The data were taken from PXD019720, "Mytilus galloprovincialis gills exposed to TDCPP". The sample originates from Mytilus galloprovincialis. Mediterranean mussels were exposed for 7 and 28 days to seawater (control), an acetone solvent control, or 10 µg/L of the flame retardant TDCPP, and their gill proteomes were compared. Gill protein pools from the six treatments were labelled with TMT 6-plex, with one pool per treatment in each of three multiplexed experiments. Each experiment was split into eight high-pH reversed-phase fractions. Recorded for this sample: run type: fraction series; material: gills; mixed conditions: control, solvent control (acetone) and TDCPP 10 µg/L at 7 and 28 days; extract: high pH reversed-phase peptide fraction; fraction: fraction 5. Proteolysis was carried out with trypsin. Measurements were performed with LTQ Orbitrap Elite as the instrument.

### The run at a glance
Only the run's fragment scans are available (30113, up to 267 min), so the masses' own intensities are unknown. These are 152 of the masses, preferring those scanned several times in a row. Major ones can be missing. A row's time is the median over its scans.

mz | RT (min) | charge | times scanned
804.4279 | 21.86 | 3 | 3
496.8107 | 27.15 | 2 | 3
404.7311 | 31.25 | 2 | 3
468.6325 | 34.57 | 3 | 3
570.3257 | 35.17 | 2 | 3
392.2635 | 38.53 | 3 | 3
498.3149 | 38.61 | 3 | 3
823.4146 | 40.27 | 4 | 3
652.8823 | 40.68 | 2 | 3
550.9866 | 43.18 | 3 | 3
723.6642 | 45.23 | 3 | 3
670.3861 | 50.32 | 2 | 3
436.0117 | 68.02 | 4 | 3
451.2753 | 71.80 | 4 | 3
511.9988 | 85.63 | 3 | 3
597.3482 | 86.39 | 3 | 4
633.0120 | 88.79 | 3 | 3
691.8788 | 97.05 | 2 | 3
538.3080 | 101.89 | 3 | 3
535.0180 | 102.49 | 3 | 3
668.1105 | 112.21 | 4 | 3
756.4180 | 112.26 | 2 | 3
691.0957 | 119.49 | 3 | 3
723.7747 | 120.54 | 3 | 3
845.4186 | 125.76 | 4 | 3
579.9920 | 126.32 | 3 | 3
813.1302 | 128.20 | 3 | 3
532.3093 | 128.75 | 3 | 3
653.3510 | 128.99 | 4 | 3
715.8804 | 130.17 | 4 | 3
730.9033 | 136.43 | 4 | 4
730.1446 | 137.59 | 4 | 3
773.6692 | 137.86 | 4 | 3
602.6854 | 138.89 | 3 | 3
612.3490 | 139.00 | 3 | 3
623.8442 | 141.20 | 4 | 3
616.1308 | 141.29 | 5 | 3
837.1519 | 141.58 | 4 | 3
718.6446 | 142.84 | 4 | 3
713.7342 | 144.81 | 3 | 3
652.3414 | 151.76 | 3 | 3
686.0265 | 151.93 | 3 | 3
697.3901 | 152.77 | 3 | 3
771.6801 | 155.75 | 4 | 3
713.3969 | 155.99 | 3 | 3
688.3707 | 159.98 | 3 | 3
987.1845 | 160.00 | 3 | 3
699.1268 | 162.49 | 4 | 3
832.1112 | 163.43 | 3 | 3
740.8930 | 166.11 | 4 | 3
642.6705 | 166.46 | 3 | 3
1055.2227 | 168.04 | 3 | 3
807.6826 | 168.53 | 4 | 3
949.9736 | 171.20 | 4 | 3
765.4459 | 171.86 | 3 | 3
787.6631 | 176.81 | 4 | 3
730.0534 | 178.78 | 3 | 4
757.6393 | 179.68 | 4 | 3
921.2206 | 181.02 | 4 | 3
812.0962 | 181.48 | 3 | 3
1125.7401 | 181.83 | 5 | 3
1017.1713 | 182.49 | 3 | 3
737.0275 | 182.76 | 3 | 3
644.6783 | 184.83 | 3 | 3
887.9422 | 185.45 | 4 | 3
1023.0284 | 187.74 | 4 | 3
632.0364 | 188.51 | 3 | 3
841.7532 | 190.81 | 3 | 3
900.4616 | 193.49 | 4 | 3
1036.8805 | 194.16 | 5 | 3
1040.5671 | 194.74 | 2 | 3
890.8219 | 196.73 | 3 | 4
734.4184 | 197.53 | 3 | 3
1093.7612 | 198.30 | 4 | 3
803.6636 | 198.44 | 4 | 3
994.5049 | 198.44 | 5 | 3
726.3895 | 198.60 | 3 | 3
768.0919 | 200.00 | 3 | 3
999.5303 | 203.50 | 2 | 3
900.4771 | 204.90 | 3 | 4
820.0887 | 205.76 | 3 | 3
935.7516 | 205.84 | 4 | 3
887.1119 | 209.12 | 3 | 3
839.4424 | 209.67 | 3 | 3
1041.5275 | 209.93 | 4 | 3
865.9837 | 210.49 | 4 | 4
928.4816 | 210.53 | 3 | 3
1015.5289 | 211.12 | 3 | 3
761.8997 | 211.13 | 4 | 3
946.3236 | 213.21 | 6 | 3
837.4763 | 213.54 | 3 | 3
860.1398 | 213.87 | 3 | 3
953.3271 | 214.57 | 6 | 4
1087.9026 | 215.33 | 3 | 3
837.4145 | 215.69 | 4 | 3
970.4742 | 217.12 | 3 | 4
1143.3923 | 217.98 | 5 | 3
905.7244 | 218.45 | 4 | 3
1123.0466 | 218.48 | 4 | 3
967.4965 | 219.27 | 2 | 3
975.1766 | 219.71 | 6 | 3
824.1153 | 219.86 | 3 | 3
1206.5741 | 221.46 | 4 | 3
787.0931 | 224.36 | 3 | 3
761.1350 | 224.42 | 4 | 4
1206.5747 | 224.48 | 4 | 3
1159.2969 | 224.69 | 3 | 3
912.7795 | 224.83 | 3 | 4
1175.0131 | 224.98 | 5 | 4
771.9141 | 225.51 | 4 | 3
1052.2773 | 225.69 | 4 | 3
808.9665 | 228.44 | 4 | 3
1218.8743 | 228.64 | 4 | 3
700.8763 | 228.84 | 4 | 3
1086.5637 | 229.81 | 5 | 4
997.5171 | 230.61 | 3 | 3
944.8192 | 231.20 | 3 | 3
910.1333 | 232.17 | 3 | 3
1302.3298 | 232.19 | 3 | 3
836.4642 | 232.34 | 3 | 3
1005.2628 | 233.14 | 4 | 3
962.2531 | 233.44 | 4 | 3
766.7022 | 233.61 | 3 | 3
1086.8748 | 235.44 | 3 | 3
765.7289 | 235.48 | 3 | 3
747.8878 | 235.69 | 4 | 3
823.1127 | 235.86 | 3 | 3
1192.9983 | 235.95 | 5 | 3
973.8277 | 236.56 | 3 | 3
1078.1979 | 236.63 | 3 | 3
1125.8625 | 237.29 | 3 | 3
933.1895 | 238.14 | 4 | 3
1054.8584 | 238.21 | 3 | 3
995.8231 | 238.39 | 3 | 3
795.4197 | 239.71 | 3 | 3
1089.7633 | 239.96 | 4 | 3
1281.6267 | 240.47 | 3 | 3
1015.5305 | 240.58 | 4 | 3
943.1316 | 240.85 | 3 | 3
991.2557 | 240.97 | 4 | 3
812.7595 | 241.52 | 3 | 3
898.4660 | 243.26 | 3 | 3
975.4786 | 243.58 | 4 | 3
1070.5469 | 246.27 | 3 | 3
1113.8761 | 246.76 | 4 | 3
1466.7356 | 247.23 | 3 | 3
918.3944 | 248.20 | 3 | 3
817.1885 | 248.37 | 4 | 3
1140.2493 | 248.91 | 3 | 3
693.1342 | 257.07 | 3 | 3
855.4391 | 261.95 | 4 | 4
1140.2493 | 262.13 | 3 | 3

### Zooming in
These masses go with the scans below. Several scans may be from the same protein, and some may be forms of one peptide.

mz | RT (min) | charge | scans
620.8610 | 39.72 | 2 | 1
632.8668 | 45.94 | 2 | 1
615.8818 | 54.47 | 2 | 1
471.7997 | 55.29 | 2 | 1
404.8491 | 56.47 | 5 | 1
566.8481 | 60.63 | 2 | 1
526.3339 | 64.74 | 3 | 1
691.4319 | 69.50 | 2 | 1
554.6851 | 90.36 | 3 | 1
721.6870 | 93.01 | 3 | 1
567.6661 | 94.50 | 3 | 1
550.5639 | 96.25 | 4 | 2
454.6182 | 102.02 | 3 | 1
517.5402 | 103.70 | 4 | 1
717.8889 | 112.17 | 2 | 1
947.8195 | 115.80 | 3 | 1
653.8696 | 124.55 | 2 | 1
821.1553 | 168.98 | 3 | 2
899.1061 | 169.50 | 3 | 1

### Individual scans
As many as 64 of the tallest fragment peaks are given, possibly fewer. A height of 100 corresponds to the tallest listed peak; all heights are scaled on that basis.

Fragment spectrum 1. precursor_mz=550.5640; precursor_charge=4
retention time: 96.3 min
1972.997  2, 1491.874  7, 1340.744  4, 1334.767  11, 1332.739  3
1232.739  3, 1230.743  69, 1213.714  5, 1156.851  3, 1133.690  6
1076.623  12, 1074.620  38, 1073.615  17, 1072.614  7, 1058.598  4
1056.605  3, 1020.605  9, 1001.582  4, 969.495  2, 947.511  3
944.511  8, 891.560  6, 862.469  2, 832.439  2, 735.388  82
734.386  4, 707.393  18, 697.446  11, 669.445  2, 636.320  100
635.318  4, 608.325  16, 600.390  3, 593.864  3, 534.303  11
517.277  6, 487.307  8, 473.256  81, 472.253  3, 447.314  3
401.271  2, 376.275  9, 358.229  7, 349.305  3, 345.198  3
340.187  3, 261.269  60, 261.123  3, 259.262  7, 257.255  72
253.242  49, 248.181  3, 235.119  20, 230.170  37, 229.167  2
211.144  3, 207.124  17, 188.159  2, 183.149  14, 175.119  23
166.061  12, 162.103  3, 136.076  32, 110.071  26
Assignment: (+229.16)-QDYVPHPIEK(+229.16)PYVR
Estimated probability: 99%
Protein: Uncharacterized protein (MGAL_10B032242, A0A8B6H2V7)
Fragment ions: 110.071 is immonium H; 136.076 is immonium Y; 175.119 is y1; 183.149 is internal PI-CO; 207.124 is internal PH-CO; 211.144 is internal PI; 230.170 is cleaved tag; 235.119 is internal PH; 261.123 is internal PY; 340.187 is internal PIE; 358.229 is b1; 473.256 is b2; 487.307 is internal EK(+229.16); 517.277 is y4-NH3; 534.303 is y4; 600.390 is internal IEK(+229.16); 608.325 is a3; 636.320 is b3; 697.446 is internal PIEK(+229.16); 707.393 is a4; 735.388 is b4; 832.439 is b5; 891.560 is y5; 969.495 is b6; 1020.605 is y6; 1133.690 is y7; 1213.714 is y8-NH3; 1230.743 is y8

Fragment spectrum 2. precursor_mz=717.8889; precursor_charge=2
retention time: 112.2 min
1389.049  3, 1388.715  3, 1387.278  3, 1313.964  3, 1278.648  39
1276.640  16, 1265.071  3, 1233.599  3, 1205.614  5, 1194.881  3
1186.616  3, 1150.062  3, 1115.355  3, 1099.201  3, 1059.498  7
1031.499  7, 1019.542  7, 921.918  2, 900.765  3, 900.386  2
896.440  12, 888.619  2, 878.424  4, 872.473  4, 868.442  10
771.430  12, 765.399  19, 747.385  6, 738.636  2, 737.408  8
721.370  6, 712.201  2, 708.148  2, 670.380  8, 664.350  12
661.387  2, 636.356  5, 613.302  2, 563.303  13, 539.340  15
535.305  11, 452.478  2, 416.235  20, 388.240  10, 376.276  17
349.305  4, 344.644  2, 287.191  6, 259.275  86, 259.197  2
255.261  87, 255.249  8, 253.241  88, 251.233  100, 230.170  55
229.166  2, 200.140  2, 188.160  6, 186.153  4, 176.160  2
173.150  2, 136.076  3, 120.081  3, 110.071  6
Assignment: (+229.16)-GEFTTMYK(+229.16)
Estimated probability: 99%
Protein: NADH dehydrogenase [ubiquinone] 1 alpha subcomplex subunit 11 (MGAL_10B031310, A0A8B6EXL9)
Fragment ions: 120.081 is immonium F; 136.076 is immonium Y; 230.170 is cleaved tag; 259.197 is a1; 287.191 is b1; 376.276 is y1; 388.240 is a2; 416.235 is b2; 535.305 is a3; 539.340 is y2; 563.303 is b3; 636.356 is a4; 664.350 is b4; 670.380 is y3; 737.408 is a5; 747.385 is b5-H2O; 765.399 is b5; 771.430 is y4; 868.442 is a6; 872.473 is y5; 878.424 is b6-H2O; 896.440 is b6; 1019.542 is y6; 1059.498 is b7

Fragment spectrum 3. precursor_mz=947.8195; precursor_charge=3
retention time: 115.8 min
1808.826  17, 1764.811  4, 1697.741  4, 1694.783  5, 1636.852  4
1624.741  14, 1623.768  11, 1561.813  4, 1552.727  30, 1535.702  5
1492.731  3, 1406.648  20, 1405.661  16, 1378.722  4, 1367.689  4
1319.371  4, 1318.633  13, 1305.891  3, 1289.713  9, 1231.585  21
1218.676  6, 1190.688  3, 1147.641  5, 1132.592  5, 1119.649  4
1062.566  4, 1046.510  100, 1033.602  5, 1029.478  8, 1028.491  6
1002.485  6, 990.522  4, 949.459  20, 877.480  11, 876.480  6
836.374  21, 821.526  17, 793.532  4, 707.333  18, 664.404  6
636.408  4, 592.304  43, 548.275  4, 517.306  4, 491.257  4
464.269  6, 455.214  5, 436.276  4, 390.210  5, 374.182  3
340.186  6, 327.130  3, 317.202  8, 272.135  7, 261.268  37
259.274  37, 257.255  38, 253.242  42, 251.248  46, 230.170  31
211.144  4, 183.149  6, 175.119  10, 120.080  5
Assignment: (+229.16)-SFK(+229.16)PDNAAFSSGQPLEDTTTNR
Estimated probability: 99%
Protein: Uncharacterized protein (MGAL_10B032242, A0A8B6H2V7)
Fragment ions: 120.080 is immonium F; 175.119 is y1; 183.149 is internal PL-CO; 211.144 is internal PL; 230.170 is cleaved tag; 272.135 is y2-NH3; 317.202 is b1; 327.130 is internal PDN; 340.186 is internal PLE; 390.210 is y3; 436.276 is a2; 455.214 is internal PLED; 464.269 is b2; 491.257 is y4; 517.306 is b5(2+); 592.304 is y5; 707.333 is y6; 793.532 is a3; 821.526 is b3; 836.374 is y7; 949.459 is y8; 1028.491 is y9-H2O; 1029.478 is y9-NH3; 1033.602 is b5; 1046.510 is y9; 1119.649 is a6; 1147.641 is b6; 1190.688 is a7; 1218.676 is b7; 1231.585 is y11; 1289.713 is b8; 1318.633 is y12; 1405.661 is y13; 1535.702 is y14-NH3; 1552.727 is y14; 1623.768 is y15; 1694.783 is y16; 1808.826 is y17

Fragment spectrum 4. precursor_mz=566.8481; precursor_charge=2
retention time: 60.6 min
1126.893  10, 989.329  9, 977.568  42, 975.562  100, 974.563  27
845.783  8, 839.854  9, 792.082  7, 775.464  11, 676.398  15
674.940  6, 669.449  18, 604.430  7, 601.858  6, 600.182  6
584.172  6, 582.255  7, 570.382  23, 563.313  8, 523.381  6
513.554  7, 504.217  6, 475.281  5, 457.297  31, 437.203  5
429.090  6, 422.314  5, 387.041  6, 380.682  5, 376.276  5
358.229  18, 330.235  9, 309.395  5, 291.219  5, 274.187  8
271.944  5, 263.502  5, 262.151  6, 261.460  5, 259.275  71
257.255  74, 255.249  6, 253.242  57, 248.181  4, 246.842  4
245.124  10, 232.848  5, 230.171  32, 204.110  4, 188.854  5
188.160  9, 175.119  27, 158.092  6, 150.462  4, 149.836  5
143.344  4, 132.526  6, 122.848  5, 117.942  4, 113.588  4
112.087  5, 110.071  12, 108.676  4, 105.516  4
Assignment: (+229.16)-QVLTISSR
Estimated probability: 95%
Protein: Uncharacterized protein (MGAL_10B074259, A0A8B6C1P4)
Fragment ions: 112.087 is immonium R-NH3; 158.092 is y1-NH3; 175.119 is y1; 230.171 is cleaved tag; 245.124 is y2-NH3; 262.151 is y2; 330.235 is a1; 358.229 is b1; 457.297 is b2; 563.313 is y5; 570.382 is b3; 676.398 is y6; 775.464 is y7

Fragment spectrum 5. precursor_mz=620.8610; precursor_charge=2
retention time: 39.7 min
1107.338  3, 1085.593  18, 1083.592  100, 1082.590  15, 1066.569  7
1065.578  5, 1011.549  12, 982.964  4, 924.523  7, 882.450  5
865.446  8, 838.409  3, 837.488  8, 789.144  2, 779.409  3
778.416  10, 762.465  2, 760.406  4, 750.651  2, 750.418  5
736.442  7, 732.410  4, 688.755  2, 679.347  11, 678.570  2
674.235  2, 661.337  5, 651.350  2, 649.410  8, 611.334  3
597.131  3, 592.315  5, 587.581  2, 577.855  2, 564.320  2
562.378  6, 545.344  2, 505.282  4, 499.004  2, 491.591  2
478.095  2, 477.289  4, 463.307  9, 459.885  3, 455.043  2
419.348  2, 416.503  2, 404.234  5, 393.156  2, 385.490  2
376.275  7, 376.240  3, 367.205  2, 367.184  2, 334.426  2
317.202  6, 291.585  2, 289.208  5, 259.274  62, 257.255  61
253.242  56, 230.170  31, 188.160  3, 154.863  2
Assignment: (+229.16)-SSTSSVSK(+229.16)
Estimated probability: 99%
Protein: SHSP domain-containing protein (MGAL_10B075222, A0A8B6DTY9)
Fragment ions: 230.170 is cleaved tag; 289.208 is a1; 317.202 is b1; 376.240 is a2; 376.275 is y1; 404.234 is b2; 463.307 is y2; 477.289 is a3; 505.282 is b3; 545.344 is y3-NH3; 562.378 is y3; 564.320 is a4; 592.315 is b4; 649.410 is y4; 651.350 is a5; 661.337 is b5-H2O; 679.347 is b5; 736.442 is y5; 750.418 is a6; 760.406 is b6-H2O; 778.416 is b6; 837.488 is y6; 865.446 is b7; 924.523 is y7

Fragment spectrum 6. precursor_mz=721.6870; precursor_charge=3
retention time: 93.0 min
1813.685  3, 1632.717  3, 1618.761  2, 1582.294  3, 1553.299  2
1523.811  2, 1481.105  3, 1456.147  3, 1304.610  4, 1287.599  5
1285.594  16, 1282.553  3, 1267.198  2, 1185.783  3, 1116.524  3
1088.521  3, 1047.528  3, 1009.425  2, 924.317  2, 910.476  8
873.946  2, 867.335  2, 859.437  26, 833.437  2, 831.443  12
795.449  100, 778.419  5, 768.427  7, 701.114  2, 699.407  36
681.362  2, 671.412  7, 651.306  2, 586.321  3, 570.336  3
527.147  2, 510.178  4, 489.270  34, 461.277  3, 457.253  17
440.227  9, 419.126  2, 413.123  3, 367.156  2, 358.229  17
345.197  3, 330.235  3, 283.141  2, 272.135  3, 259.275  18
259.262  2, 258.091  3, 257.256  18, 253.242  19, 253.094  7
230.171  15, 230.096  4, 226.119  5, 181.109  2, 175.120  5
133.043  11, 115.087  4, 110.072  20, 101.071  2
Assignment: (+229.16)-QMPLC(+57.02)PC(+57.02)HDPQLPANR
Estimated probability: 99%
Protein: Uncharacterized protein (MGAL_10B032242, A0A8B6H2V7)
Fragment ions: 101.071 is immonium Q; 110.072 is immonium H; 133.043 is immonium C(cam); 175.120 is y1; 226.119 is internal PQ; 230.096 is internal C(+57.02)P-CO; 230.171 is cleaved tag; 253.094 is internal HD; 258.091 is internal C(+57.02)P; 272.135 is y2-NH3; 283.141 is internal PAN; 330.235 is a1; 358.229 is b1; 413.123 is internal C(+57.02)HD; 440.227 is y4-NH3; 457.253 is y4; 461.277 is a2; 489.270 is b2; 510.178 is internal PC(+57.02)HD; 570.336 is y5; 586.321 is b3; 671.412 is a4; 681.362 is y6-NH3; 699.407 is b4; 778.419 is y7-NH3; 795.449 is y7; 831.443 is a5; 859.437 is b5; 910.476 is y8; 1047.528 is y9; 1088.521 is a7; 1116.524 is b7; 1287.599 is y11-NH3; 1304.610 is y11

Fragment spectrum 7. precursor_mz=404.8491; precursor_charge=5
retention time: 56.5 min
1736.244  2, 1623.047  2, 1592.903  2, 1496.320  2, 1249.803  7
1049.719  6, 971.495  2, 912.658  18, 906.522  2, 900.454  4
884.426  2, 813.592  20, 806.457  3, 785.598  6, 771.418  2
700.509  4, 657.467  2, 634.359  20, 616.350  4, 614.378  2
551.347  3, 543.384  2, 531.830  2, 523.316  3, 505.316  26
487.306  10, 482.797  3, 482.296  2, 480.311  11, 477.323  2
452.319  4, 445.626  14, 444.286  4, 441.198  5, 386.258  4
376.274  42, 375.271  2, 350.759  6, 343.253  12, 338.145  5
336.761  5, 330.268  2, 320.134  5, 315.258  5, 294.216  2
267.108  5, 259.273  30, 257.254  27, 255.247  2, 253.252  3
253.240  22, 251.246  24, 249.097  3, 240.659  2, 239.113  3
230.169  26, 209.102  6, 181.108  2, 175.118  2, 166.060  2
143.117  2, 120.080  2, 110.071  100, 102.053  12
Assignment: (+229.16)-K(+229.16)LIVHAEHEEK(+229.16)
Estimated probability: 99%
Protein: SHSP domain-containing protein (MGAL_10B075222, A0A8B6DTY9)
Fragment ions: 102.053 is immonium E; 110.071 is immonium H; 181.108 is internal HA-CO; 209.102 is internal HA; 230.169 is cleaved tag; 239.113 is internal EH-CO; 249.097 is internal EH-H2O; 267.108 is internal EH; 294.216 is b1(2+); 320.134 is internal HAE-H2O; 338.145 is internal HAE; 350.759 is b2(2+); 376.274 is y1; 487.306 is y2-H2O; 505.316 is y2; 616.350 is y3-H2O; 634.359 is y3; 700.509 is b2; 771.418 is y4; 785.598 is a3; 813.592 is b3; 900.454 is y5; 912.658 is b4; 971.495 is y6; 1049.719 is b5; 1249.803 is b7

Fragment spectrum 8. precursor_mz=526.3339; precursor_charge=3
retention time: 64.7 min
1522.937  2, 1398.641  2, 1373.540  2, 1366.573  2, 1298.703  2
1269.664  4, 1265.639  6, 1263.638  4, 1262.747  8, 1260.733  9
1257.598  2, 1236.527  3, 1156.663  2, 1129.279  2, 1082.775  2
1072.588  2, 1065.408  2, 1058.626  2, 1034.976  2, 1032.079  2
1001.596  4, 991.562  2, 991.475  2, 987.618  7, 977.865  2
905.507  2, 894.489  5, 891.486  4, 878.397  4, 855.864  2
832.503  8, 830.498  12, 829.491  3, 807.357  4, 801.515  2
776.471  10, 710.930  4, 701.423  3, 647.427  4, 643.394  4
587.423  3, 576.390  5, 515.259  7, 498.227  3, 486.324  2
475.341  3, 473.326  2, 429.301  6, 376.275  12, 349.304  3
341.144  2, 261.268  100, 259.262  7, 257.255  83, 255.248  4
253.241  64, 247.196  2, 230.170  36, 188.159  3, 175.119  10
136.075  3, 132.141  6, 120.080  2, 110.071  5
Assignment: (+229.16)-K(+229.16)VDEATVK(+229.16)
Estimated probability: 90%
Protein: Uncharacterized protein (MGAL_10B070319, A0A8B6CFU8)
Fragment ions: 230.170 is cleaved tag; 376.275 is y1; 475.341 is y2; 576.390 is y3; 587.423 is b1; 647.427 is y4; 776.471 is y5; 801.515 is b3; 891.486 is y6; 1001.596 is b5

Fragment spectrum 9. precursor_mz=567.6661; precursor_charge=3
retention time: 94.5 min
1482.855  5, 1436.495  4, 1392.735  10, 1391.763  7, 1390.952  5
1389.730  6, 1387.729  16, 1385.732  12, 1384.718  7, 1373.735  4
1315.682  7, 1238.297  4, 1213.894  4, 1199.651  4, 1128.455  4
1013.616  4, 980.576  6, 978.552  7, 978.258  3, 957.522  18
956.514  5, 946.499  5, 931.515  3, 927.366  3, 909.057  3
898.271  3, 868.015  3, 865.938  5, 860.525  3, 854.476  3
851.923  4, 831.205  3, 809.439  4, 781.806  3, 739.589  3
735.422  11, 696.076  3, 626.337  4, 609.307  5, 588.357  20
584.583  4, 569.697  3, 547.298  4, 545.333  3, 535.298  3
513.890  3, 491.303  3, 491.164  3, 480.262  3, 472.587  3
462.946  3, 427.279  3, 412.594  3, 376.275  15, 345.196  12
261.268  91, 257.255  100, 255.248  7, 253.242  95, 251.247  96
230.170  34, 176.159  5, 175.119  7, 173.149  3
Assignment: (+229.16)-DYTK(+229.16)FPDK(+229.16)
Estimated probability: 90%
Protein: NADH dehydrogenase [ubiquinone] 1 alpha subcomplex subunit 11 (MGAL_10B031310, A0A8B6EXL9)
Fragment ions: 230.170 is cleaved tag; 345.196 is b1; 376.275 is y1; 480.262 is a2; 491.303 is y2; 588.357 is y3; 609.307 is b3; 735.422 is y4

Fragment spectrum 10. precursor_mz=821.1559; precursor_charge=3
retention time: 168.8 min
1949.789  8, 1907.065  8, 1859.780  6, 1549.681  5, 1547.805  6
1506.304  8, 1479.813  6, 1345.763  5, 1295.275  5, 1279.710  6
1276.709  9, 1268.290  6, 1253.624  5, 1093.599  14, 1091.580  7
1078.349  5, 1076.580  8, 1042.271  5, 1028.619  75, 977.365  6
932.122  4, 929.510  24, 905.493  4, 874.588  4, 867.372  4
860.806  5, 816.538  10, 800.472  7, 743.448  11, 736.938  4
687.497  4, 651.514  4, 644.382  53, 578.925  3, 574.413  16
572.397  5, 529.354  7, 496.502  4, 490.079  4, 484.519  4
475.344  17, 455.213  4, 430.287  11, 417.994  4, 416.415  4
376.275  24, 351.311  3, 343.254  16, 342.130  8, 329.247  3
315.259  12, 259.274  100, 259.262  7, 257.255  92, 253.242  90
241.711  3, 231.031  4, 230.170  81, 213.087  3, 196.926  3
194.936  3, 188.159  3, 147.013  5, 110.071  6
Assignment: (+229.16)-LSVDVGEFK(+229.16)PDEIVVK(+229.16)
Estimated probability: 99%
Protein: SHSP domain-containing protein (MGAL_10B075222, A0A8B6DTY9)
Fragment ions: 230.170 is cleaved tag; 315.259 is a1; 342.130 is internal PDE; 343.254 is b1; 376.275 is y1; 430.287 is b2; 455.213 is internal PDEI; 475.344 is y2; 529.354 is b3; 574.413 is y3; 644.382 is b4; 687.497 is y4; 743.448 is b5; 800.472 is b6; 816.538 is y5; 929.510 is b7; 1028.619 is y7; 1076.580 is b8

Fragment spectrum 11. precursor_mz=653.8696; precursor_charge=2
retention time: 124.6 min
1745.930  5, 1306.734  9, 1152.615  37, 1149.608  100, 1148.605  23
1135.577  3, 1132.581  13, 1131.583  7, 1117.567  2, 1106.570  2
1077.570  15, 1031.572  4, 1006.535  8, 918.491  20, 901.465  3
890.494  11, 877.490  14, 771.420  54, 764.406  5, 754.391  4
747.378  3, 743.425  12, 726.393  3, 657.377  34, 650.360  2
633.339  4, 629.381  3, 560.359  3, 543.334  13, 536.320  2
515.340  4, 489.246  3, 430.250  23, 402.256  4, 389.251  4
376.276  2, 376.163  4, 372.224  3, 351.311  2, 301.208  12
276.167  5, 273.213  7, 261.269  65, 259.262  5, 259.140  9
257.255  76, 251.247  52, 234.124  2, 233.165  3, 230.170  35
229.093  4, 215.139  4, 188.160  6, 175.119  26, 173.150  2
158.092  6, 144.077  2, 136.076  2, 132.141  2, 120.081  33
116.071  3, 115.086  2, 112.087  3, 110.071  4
Assignment: (+229.16)-AELNNFLTR
Estimated probability: 99%
Protein: 40S ribosomal protein S3 (MGAL_10B073729, A0A8B6DCE2)
Fragment ions: 112.087 is immonium R-NH3; 120.081 is immonium F; 158.092 is y1-NH3; 175.119 is y1; 230.170 is cleaved tag; 259.140 is y2-NH3; 273.213 is a1; 276.167 is y2; 301.208 is b1; 372.224 is y3-NH3; 376.163 is internal NNF; 389.251 is y3; 402.256 is a2; 430.250 is b2; 489.246 is internal LNNF; 515.340 is a3; 536.320 is y4; 543.334 is b3; 629.381 is a4; 633.339 is y5-NH3; 650.360 is y5; 657.377 is b4; 743.425 is a5; 747.378 is y6-NH3; 754.391 is b5-NH3; 764.406 is y6; 771.420 is b5; 877.490 is y7; 890.494 is a6; 901.465 is b6-NH3; 918.491 is b6; 1006.535 is y8; 1031.572 is b7; 1306.734 is precursor

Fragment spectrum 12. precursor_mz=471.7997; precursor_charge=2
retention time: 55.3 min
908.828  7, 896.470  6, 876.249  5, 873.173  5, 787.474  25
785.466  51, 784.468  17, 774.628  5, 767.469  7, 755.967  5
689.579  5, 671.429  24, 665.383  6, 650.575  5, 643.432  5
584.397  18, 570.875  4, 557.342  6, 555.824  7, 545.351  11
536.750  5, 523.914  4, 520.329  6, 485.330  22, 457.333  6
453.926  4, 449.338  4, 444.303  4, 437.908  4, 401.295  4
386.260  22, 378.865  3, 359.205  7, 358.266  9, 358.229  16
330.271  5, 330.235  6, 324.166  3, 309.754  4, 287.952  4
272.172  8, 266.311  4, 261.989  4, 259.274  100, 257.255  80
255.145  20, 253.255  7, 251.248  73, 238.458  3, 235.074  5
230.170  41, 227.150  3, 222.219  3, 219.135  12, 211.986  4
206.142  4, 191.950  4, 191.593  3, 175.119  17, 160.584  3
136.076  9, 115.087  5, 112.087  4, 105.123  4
Assignment: (+229.16)-GVVVSPR
Estimated probability: 65%
Protein: Pleiotropic regulator 1 (MGAL_10B022204, A0A8B6GPV2), if the peptide is right
Fragment ions: 112.087 is immonium R-NH3; 175.119 is y1; 230.170 is cleaved tag; 255.145 is y2-NH3; 272.172 is y2; 358.266 is a2; 359.205 is y3; 386.260 is b2; 457.333 is a3; 485.330 is b3; 557.342 is y5; 584.397 is b4; 643.432 is a5; 671.429 is b5

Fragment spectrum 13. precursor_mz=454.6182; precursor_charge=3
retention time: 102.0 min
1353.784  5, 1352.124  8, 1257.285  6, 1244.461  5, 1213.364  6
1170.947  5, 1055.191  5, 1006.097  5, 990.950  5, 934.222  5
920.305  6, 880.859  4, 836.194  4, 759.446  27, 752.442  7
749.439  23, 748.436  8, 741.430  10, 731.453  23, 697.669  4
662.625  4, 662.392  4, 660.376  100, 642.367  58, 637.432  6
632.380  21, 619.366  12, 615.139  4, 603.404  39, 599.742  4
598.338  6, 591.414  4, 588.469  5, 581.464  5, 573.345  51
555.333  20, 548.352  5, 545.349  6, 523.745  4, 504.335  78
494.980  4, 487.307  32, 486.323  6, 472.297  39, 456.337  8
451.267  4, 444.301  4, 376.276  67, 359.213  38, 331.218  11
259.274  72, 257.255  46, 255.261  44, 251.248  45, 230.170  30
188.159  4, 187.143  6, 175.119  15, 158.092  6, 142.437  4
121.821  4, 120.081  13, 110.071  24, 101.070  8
Assignment: (+229.16)-ELTSVVQK(+229.16)
Estimated probability: 99%
Protein: 40S ribosomal protein S3 (MGAL_10B073729, A0A8B6DCE2)
Fragment ions: 101.070 is immonium Q; 230.170 is cleaved tag; 331.218 is a1; 359.213 is b1; 376.276 is y1; 444.301 is a2; 472.297 is b2; 486.323 is y2-H2O; 487.307 is y2-NH3; 504.335 is y2; 545.349 is a3; 555.333 is b3-H2O; 573.345 is b3; 603.404 is y3; 632.380 is a4; 642.367 is b4-H2O; 660.376 is b4; 731.453 is a5; 741.430 is b5-H2O; 759.446 is b5

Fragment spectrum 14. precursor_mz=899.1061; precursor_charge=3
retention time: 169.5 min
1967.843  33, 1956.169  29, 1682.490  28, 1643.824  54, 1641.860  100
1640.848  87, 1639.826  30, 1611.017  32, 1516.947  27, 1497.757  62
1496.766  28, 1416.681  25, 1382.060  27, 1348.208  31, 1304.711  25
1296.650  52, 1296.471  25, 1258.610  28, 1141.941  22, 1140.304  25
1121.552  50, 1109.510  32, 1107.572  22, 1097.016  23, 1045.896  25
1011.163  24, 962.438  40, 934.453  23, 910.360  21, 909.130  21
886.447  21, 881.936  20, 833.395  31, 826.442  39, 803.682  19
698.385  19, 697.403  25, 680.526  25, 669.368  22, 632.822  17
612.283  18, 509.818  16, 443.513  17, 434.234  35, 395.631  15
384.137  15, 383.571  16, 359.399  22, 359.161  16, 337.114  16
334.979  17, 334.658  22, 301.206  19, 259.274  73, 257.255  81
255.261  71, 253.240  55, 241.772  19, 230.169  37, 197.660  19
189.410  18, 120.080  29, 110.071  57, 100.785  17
Assignment: (+229.16)-TNLC(+57.02)DEFLGGTHGLGTMLDGTTR
Estimated probability: 90%
Protein: S-(Hydroxymethyl)glutathione dehydrogenase / alcohol dehydrogenase (MGAL_10B088036, A0A8B6D7G1)
Fragment ions: 110.071 is immonium H; 120.080 is immonium F; 230.169 is cleaved tag; 434.234 is y4; 833.395 is b5; 962.438 is b6; 1109.510 is b7; 1121.552 is y11; 1258.610 is y12; 1416.681 is y14
Further peaks fit a co-eluting peptide: (+229.16)-ASLAGINDEIFYVR (2+), giving 697.403 is y5; 826.442 is y6; 1296.650 is y11; 1496.766 is y13

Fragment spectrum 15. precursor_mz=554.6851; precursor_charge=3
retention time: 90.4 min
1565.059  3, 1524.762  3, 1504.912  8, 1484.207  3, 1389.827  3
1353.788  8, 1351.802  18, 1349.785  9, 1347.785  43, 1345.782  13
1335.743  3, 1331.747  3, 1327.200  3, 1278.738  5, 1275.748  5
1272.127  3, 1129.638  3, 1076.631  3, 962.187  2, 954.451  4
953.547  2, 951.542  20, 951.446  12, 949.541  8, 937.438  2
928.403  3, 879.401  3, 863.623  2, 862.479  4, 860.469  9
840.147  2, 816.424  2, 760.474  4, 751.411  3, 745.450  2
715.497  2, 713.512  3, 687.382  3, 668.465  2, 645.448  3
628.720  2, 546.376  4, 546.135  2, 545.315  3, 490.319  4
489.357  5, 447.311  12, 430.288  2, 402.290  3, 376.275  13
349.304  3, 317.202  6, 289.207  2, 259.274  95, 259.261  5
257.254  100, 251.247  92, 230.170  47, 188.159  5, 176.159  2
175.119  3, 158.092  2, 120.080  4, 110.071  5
Assignment: (+229.16)-SLDK(+229.16)DVVAK(+229.16)
Estimated probability: 90%
Protein: Dystonin (MGAL_10B005240, A0A8B6H9N8)
Fragment ions: 230.170 is cleaved tag; 289.207 is a1; 317.202 is b1; 376.275 is y1; 402.290 is a2; 430.288 is b2; 447.311 is y2; 545.315 is b3; 546.376 is y3; 645.448 is y4; 760.474 is y5

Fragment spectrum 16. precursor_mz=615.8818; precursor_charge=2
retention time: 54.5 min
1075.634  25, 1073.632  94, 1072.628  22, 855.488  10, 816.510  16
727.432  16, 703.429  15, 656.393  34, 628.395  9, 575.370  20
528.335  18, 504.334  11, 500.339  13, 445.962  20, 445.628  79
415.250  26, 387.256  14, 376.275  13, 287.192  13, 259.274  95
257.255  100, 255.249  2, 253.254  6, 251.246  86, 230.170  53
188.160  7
Assignment: (+229.16)-GQLQAQK(+229.16)
Estimated probability: 95%
Protein: Dystonin (MGAL_10B005240, A0A8B6H9N8)
Fragment ions: 230.170 is cleaved tag; 287.192 is b1; 376.275 is y1; 387.256 is a2; 415.250 is b2; 500.339 is a3; 504.334 is y2; 528.335 is b3; 575.370 is y3; 628.395 is a4; 656.393 is b4; 703.429 is y4; 727.432 is b5; 816.510 is y5; 855.488 is b6

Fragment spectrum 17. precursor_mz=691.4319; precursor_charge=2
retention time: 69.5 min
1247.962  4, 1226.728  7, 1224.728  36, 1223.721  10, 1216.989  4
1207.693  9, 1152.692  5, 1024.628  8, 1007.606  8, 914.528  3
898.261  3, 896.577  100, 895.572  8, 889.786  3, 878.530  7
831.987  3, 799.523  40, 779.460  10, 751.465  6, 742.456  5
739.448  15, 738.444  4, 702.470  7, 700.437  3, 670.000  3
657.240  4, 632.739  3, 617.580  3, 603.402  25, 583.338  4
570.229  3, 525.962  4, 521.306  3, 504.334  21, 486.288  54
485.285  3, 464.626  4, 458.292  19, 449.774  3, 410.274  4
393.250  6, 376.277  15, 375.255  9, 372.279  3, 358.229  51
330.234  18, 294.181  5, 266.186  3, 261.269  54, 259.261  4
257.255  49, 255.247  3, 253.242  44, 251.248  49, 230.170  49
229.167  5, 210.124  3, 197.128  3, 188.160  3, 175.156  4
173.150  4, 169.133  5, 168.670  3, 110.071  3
Assignment: (+229.16)-QQPPVVQK(+229.16)
Estimated probability: 99%
Protein: PDZ domain-containing protein GIPC (MGAL_10B080957, A0A8B6EDJ9)
Fragment ions: 169.133 is internal PV-CO; 197.128 is internal PV; 230.170 is cleaved tag; 294.181 is internal PPV; 330.234 is a1; 358.229 is b1; 376.277 is y1; 393.250 is internal PPVV; 458.292 is a2; 486.288 is b2; 504.334 is y2; 521.306 is internal PPVVQ; 583.338 is b3; 603.402 is y3; 702.470 is y4; 751.465 is a5; 779.460 is b5; 799.523 is y5; 878.530 is b6; 896.577 is y6; 1007.606 is y7-NH3; 1024.628 is y7

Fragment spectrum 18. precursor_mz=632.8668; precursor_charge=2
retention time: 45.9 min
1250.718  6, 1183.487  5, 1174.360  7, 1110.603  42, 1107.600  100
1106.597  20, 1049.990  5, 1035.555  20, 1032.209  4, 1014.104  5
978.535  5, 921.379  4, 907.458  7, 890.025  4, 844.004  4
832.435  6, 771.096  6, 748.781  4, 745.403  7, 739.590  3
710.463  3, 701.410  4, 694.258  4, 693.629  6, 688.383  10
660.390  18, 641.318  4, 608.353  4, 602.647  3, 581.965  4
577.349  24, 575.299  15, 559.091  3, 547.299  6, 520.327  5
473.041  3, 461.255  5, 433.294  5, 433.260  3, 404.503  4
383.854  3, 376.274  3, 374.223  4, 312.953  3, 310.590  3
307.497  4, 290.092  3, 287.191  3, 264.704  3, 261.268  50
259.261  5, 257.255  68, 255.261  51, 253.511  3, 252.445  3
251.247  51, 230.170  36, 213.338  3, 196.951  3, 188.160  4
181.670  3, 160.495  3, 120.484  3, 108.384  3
Assignment: (+229.16)-GSSNIGSGK(+229.16)
Estimated probability: 90%
Protein: PDZ domain-containing protein GIPC (MGAL_10B080957, A0A8B6EDJ9)
Fragment ions: 230.170 is cleaved tag; 287.191 is b1; 374.223 is b2; 376.274 is y1; 433.260 is a3; 433.294 is y2; 461.255 is b3; 520.327 is y3; 547.299 is a4; 575.299 is b4; 577.349 is y4; 660.390 is a5; 688.383 is b5; 745.403 is b6; 832.435 is b7; 978.535 is y8

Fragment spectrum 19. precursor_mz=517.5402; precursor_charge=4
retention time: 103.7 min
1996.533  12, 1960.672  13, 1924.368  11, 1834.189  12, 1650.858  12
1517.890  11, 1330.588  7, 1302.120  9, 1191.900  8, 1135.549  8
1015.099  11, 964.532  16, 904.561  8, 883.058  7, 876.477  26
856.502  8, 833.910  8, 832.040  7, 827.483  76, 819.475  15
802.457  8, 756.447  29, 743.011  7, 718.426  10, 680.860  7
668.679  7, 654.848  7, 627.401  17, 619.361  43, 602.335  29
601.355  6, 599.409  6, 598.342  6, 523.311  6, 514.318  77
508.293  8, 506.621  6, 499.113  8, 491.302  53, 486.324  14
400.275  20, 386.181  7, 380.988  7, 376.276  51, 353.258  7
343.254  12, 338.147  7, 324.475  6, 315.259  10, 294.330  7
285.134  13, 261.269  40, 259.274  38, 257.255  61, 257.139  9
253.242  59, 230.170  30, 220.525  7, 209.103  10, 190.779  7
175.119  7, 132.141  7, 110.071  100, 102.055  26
Assignment: (+229.16)-IGNLEAHFHTVQDK(+229.16)
Estimated probability: 99%
Protein: Dystonin (MGAL_10B005240, A0A8B6H9N8)
Fragment ions: 102.055 is immonium E; 110.071 is immonium H; 209.103 is internal AH; 230.170 is cleaved tag; 257.139 is internal HF-CO; 285.134 is internal HF; 315.259 is a1; 338.147 is internal EAH; 343.254 is b1; 376.276 is y1; 386.181 is internal FHT; 400.275 is b2; 486.324 is a3; 491.302 is y2; 514.318 is b3; 599.409 is a4; 601.355 is y3-H2O; 602.335 is y3-NH3; 619.361 is y3; 627.401 is b4; 718.426 is y4; 756.447 is b5; 802.457 is y5-NH3; 819.475 is y5; 827.483 is b6; 964.532 is b7; 1650.858 is y12-NH3

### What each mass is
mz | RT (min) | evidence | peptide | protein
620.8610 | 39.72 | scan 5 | (+229.16)-SSTSSVSK(+229.16) | SHSP domain-containing protein (A0A8B6DTY9)
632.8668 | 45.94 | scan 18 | (+229.16)-GSSNIGSGK(+229.16) | PDZ domain-containing protein GIPC (A0A8B6EDJ9)
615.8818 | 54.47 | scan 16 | (+229.16)-GQLQAQK(+229.16) | Dystonin (A0A8B6H9N8)
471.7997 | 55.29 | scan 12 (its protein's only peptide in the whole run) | (+229.16)-GVVVSPR (uncertain) | Pleiotropic regulator 1 (A0A8B6GPV2), if the peptide is right (rests on one peptide)
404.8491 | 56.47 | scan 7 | (+229.16)-K(+229.16)LIVHAEHEEK(+229.16) | SHSP domain-containing protein (A0A8B6DTY9)
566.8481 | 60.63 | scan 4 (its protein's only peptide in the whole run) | (+229.16)-QVLTISSR | Uncharacterized protein (A0A8B6C1P4) (rests on one peptide)
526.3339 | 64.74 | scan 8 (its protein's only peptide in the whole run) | (+229.16)-K(+229.16)VDEATVK(+229.16) | Uncharacterized protein (A0A8B6CFU8) (rests on one peptide)
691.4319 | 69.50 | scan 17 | (+229.16)-QQPPVVQK(+229.16) | PDZ domain-containing protein GIPC (A0A8B6EDJ9)
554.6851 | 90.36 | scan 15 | (+229.16)-SLDK(+229.16)DVVAK(+229.16) | Dystonin (A0A8B6H9N8)
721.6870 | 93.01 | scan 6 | (+229.16)-QMPLC(+57.02)PC(+57.02)HDPQLPANR | Uncharacterized protein (A0A8B6H2V7)
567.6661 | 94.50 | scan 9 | (+229.16)-DYTK(+229.16)FPDK(+229.16) | NADH dehydrogenase [ubiquinone] 1 alpha subcomplex subunit 11 (A0A8B6EXL9)
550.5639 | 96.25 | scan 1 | (+229.16)-QDYVPHPIEK(+229.16)PYVR | Uncharacterized protein (A0A8B6H2V7)
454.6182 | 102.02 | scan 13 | (+229.16)-ELTSVVQK(+229.16) | 40S ribosomal protein S3 (A0A8B6DCE2)
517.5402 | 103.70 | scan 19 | (+229.16)-IGNLEAHFHTVQDK(+229.16) | Dystonin (A0A8B6H9N8)
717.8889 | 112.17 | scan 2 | (+229.16)-GEFTTMYK(+229.16) | NADH dehydrogenase [ubiquinone] 1 alpha subcomplex subunit 11 (A0A8B6EXL9)
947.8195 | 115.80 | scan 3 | (+229.16)-SFK(+229.16)PDNAAFSSGQPLEDTTTNR | Uncharacterized protein (A0A8B6H2V7)
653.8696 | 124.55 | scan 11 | (+229.16)-AELNNFLTR | 40S ribosomal protein S3 (A0A8B6DCE2)
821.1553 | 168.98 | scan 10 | (+229.16)-LSVDVGEFK(+229.16)PDEIVVK(+229.16) | SHSP domain-containing protein (A0A8B6DTY9)
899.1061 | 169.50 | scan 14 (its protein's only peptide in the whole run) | (+229.16)-TNLC(+57.02)DEFLGGTHGLGTMLDGTTR | S-(Hydroxymethyl)glutathione dehydrogenase / alcohol dehydrogenase (A0A8B6D7G1) (rests on one peptide)

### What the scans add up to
- Scans 1, 3 and 6: 3 peptides of Uncharacterized protein (MGAL_10B032242, A0A8B6H2V7). These scans cover residues 70-83, 249-270 and 411-426 of its 455 residues.
- Scans 2 and 9: 2 peptides of NADH dehydrogenase [ubiquinone] 1 alpha subcomplex subunit 11 (MGAL_10B031310, A0A8B6EXL9). These scans cover residues 14-21 and 166-173 of its 197 residues.
- Scans 5, 7 and 10: 3 peptides of SHSP domain-containing protein (MGAL_10B075222, A0A8B6DTY9). These scans cover residues 118-125, 221-236 and 241-251 of its 337 residues.
- Scans 11 and 13: 2 peptides of 40S ribosomal protein S3 (MGAL_10B073729, A0A8B6DCE2). These scans cover residues 19-27 and 68-75 of its 243 residues.
- Scans 15, 16 and 19: 3 peptides of Dystonin (MGAL_10B005240, A0A8B6H9N8). These scans cover residues 1761-1767, 2169-2182 and 2900-2908 of its 5335 residues.
- Scans 17 and 18: 2 peptides of PDZ domain-containing protein GIPC (MGAL_10B080957, A0A8B6EDJ9). These scans cover residues 46-53 and 237-245 of its 350 residues.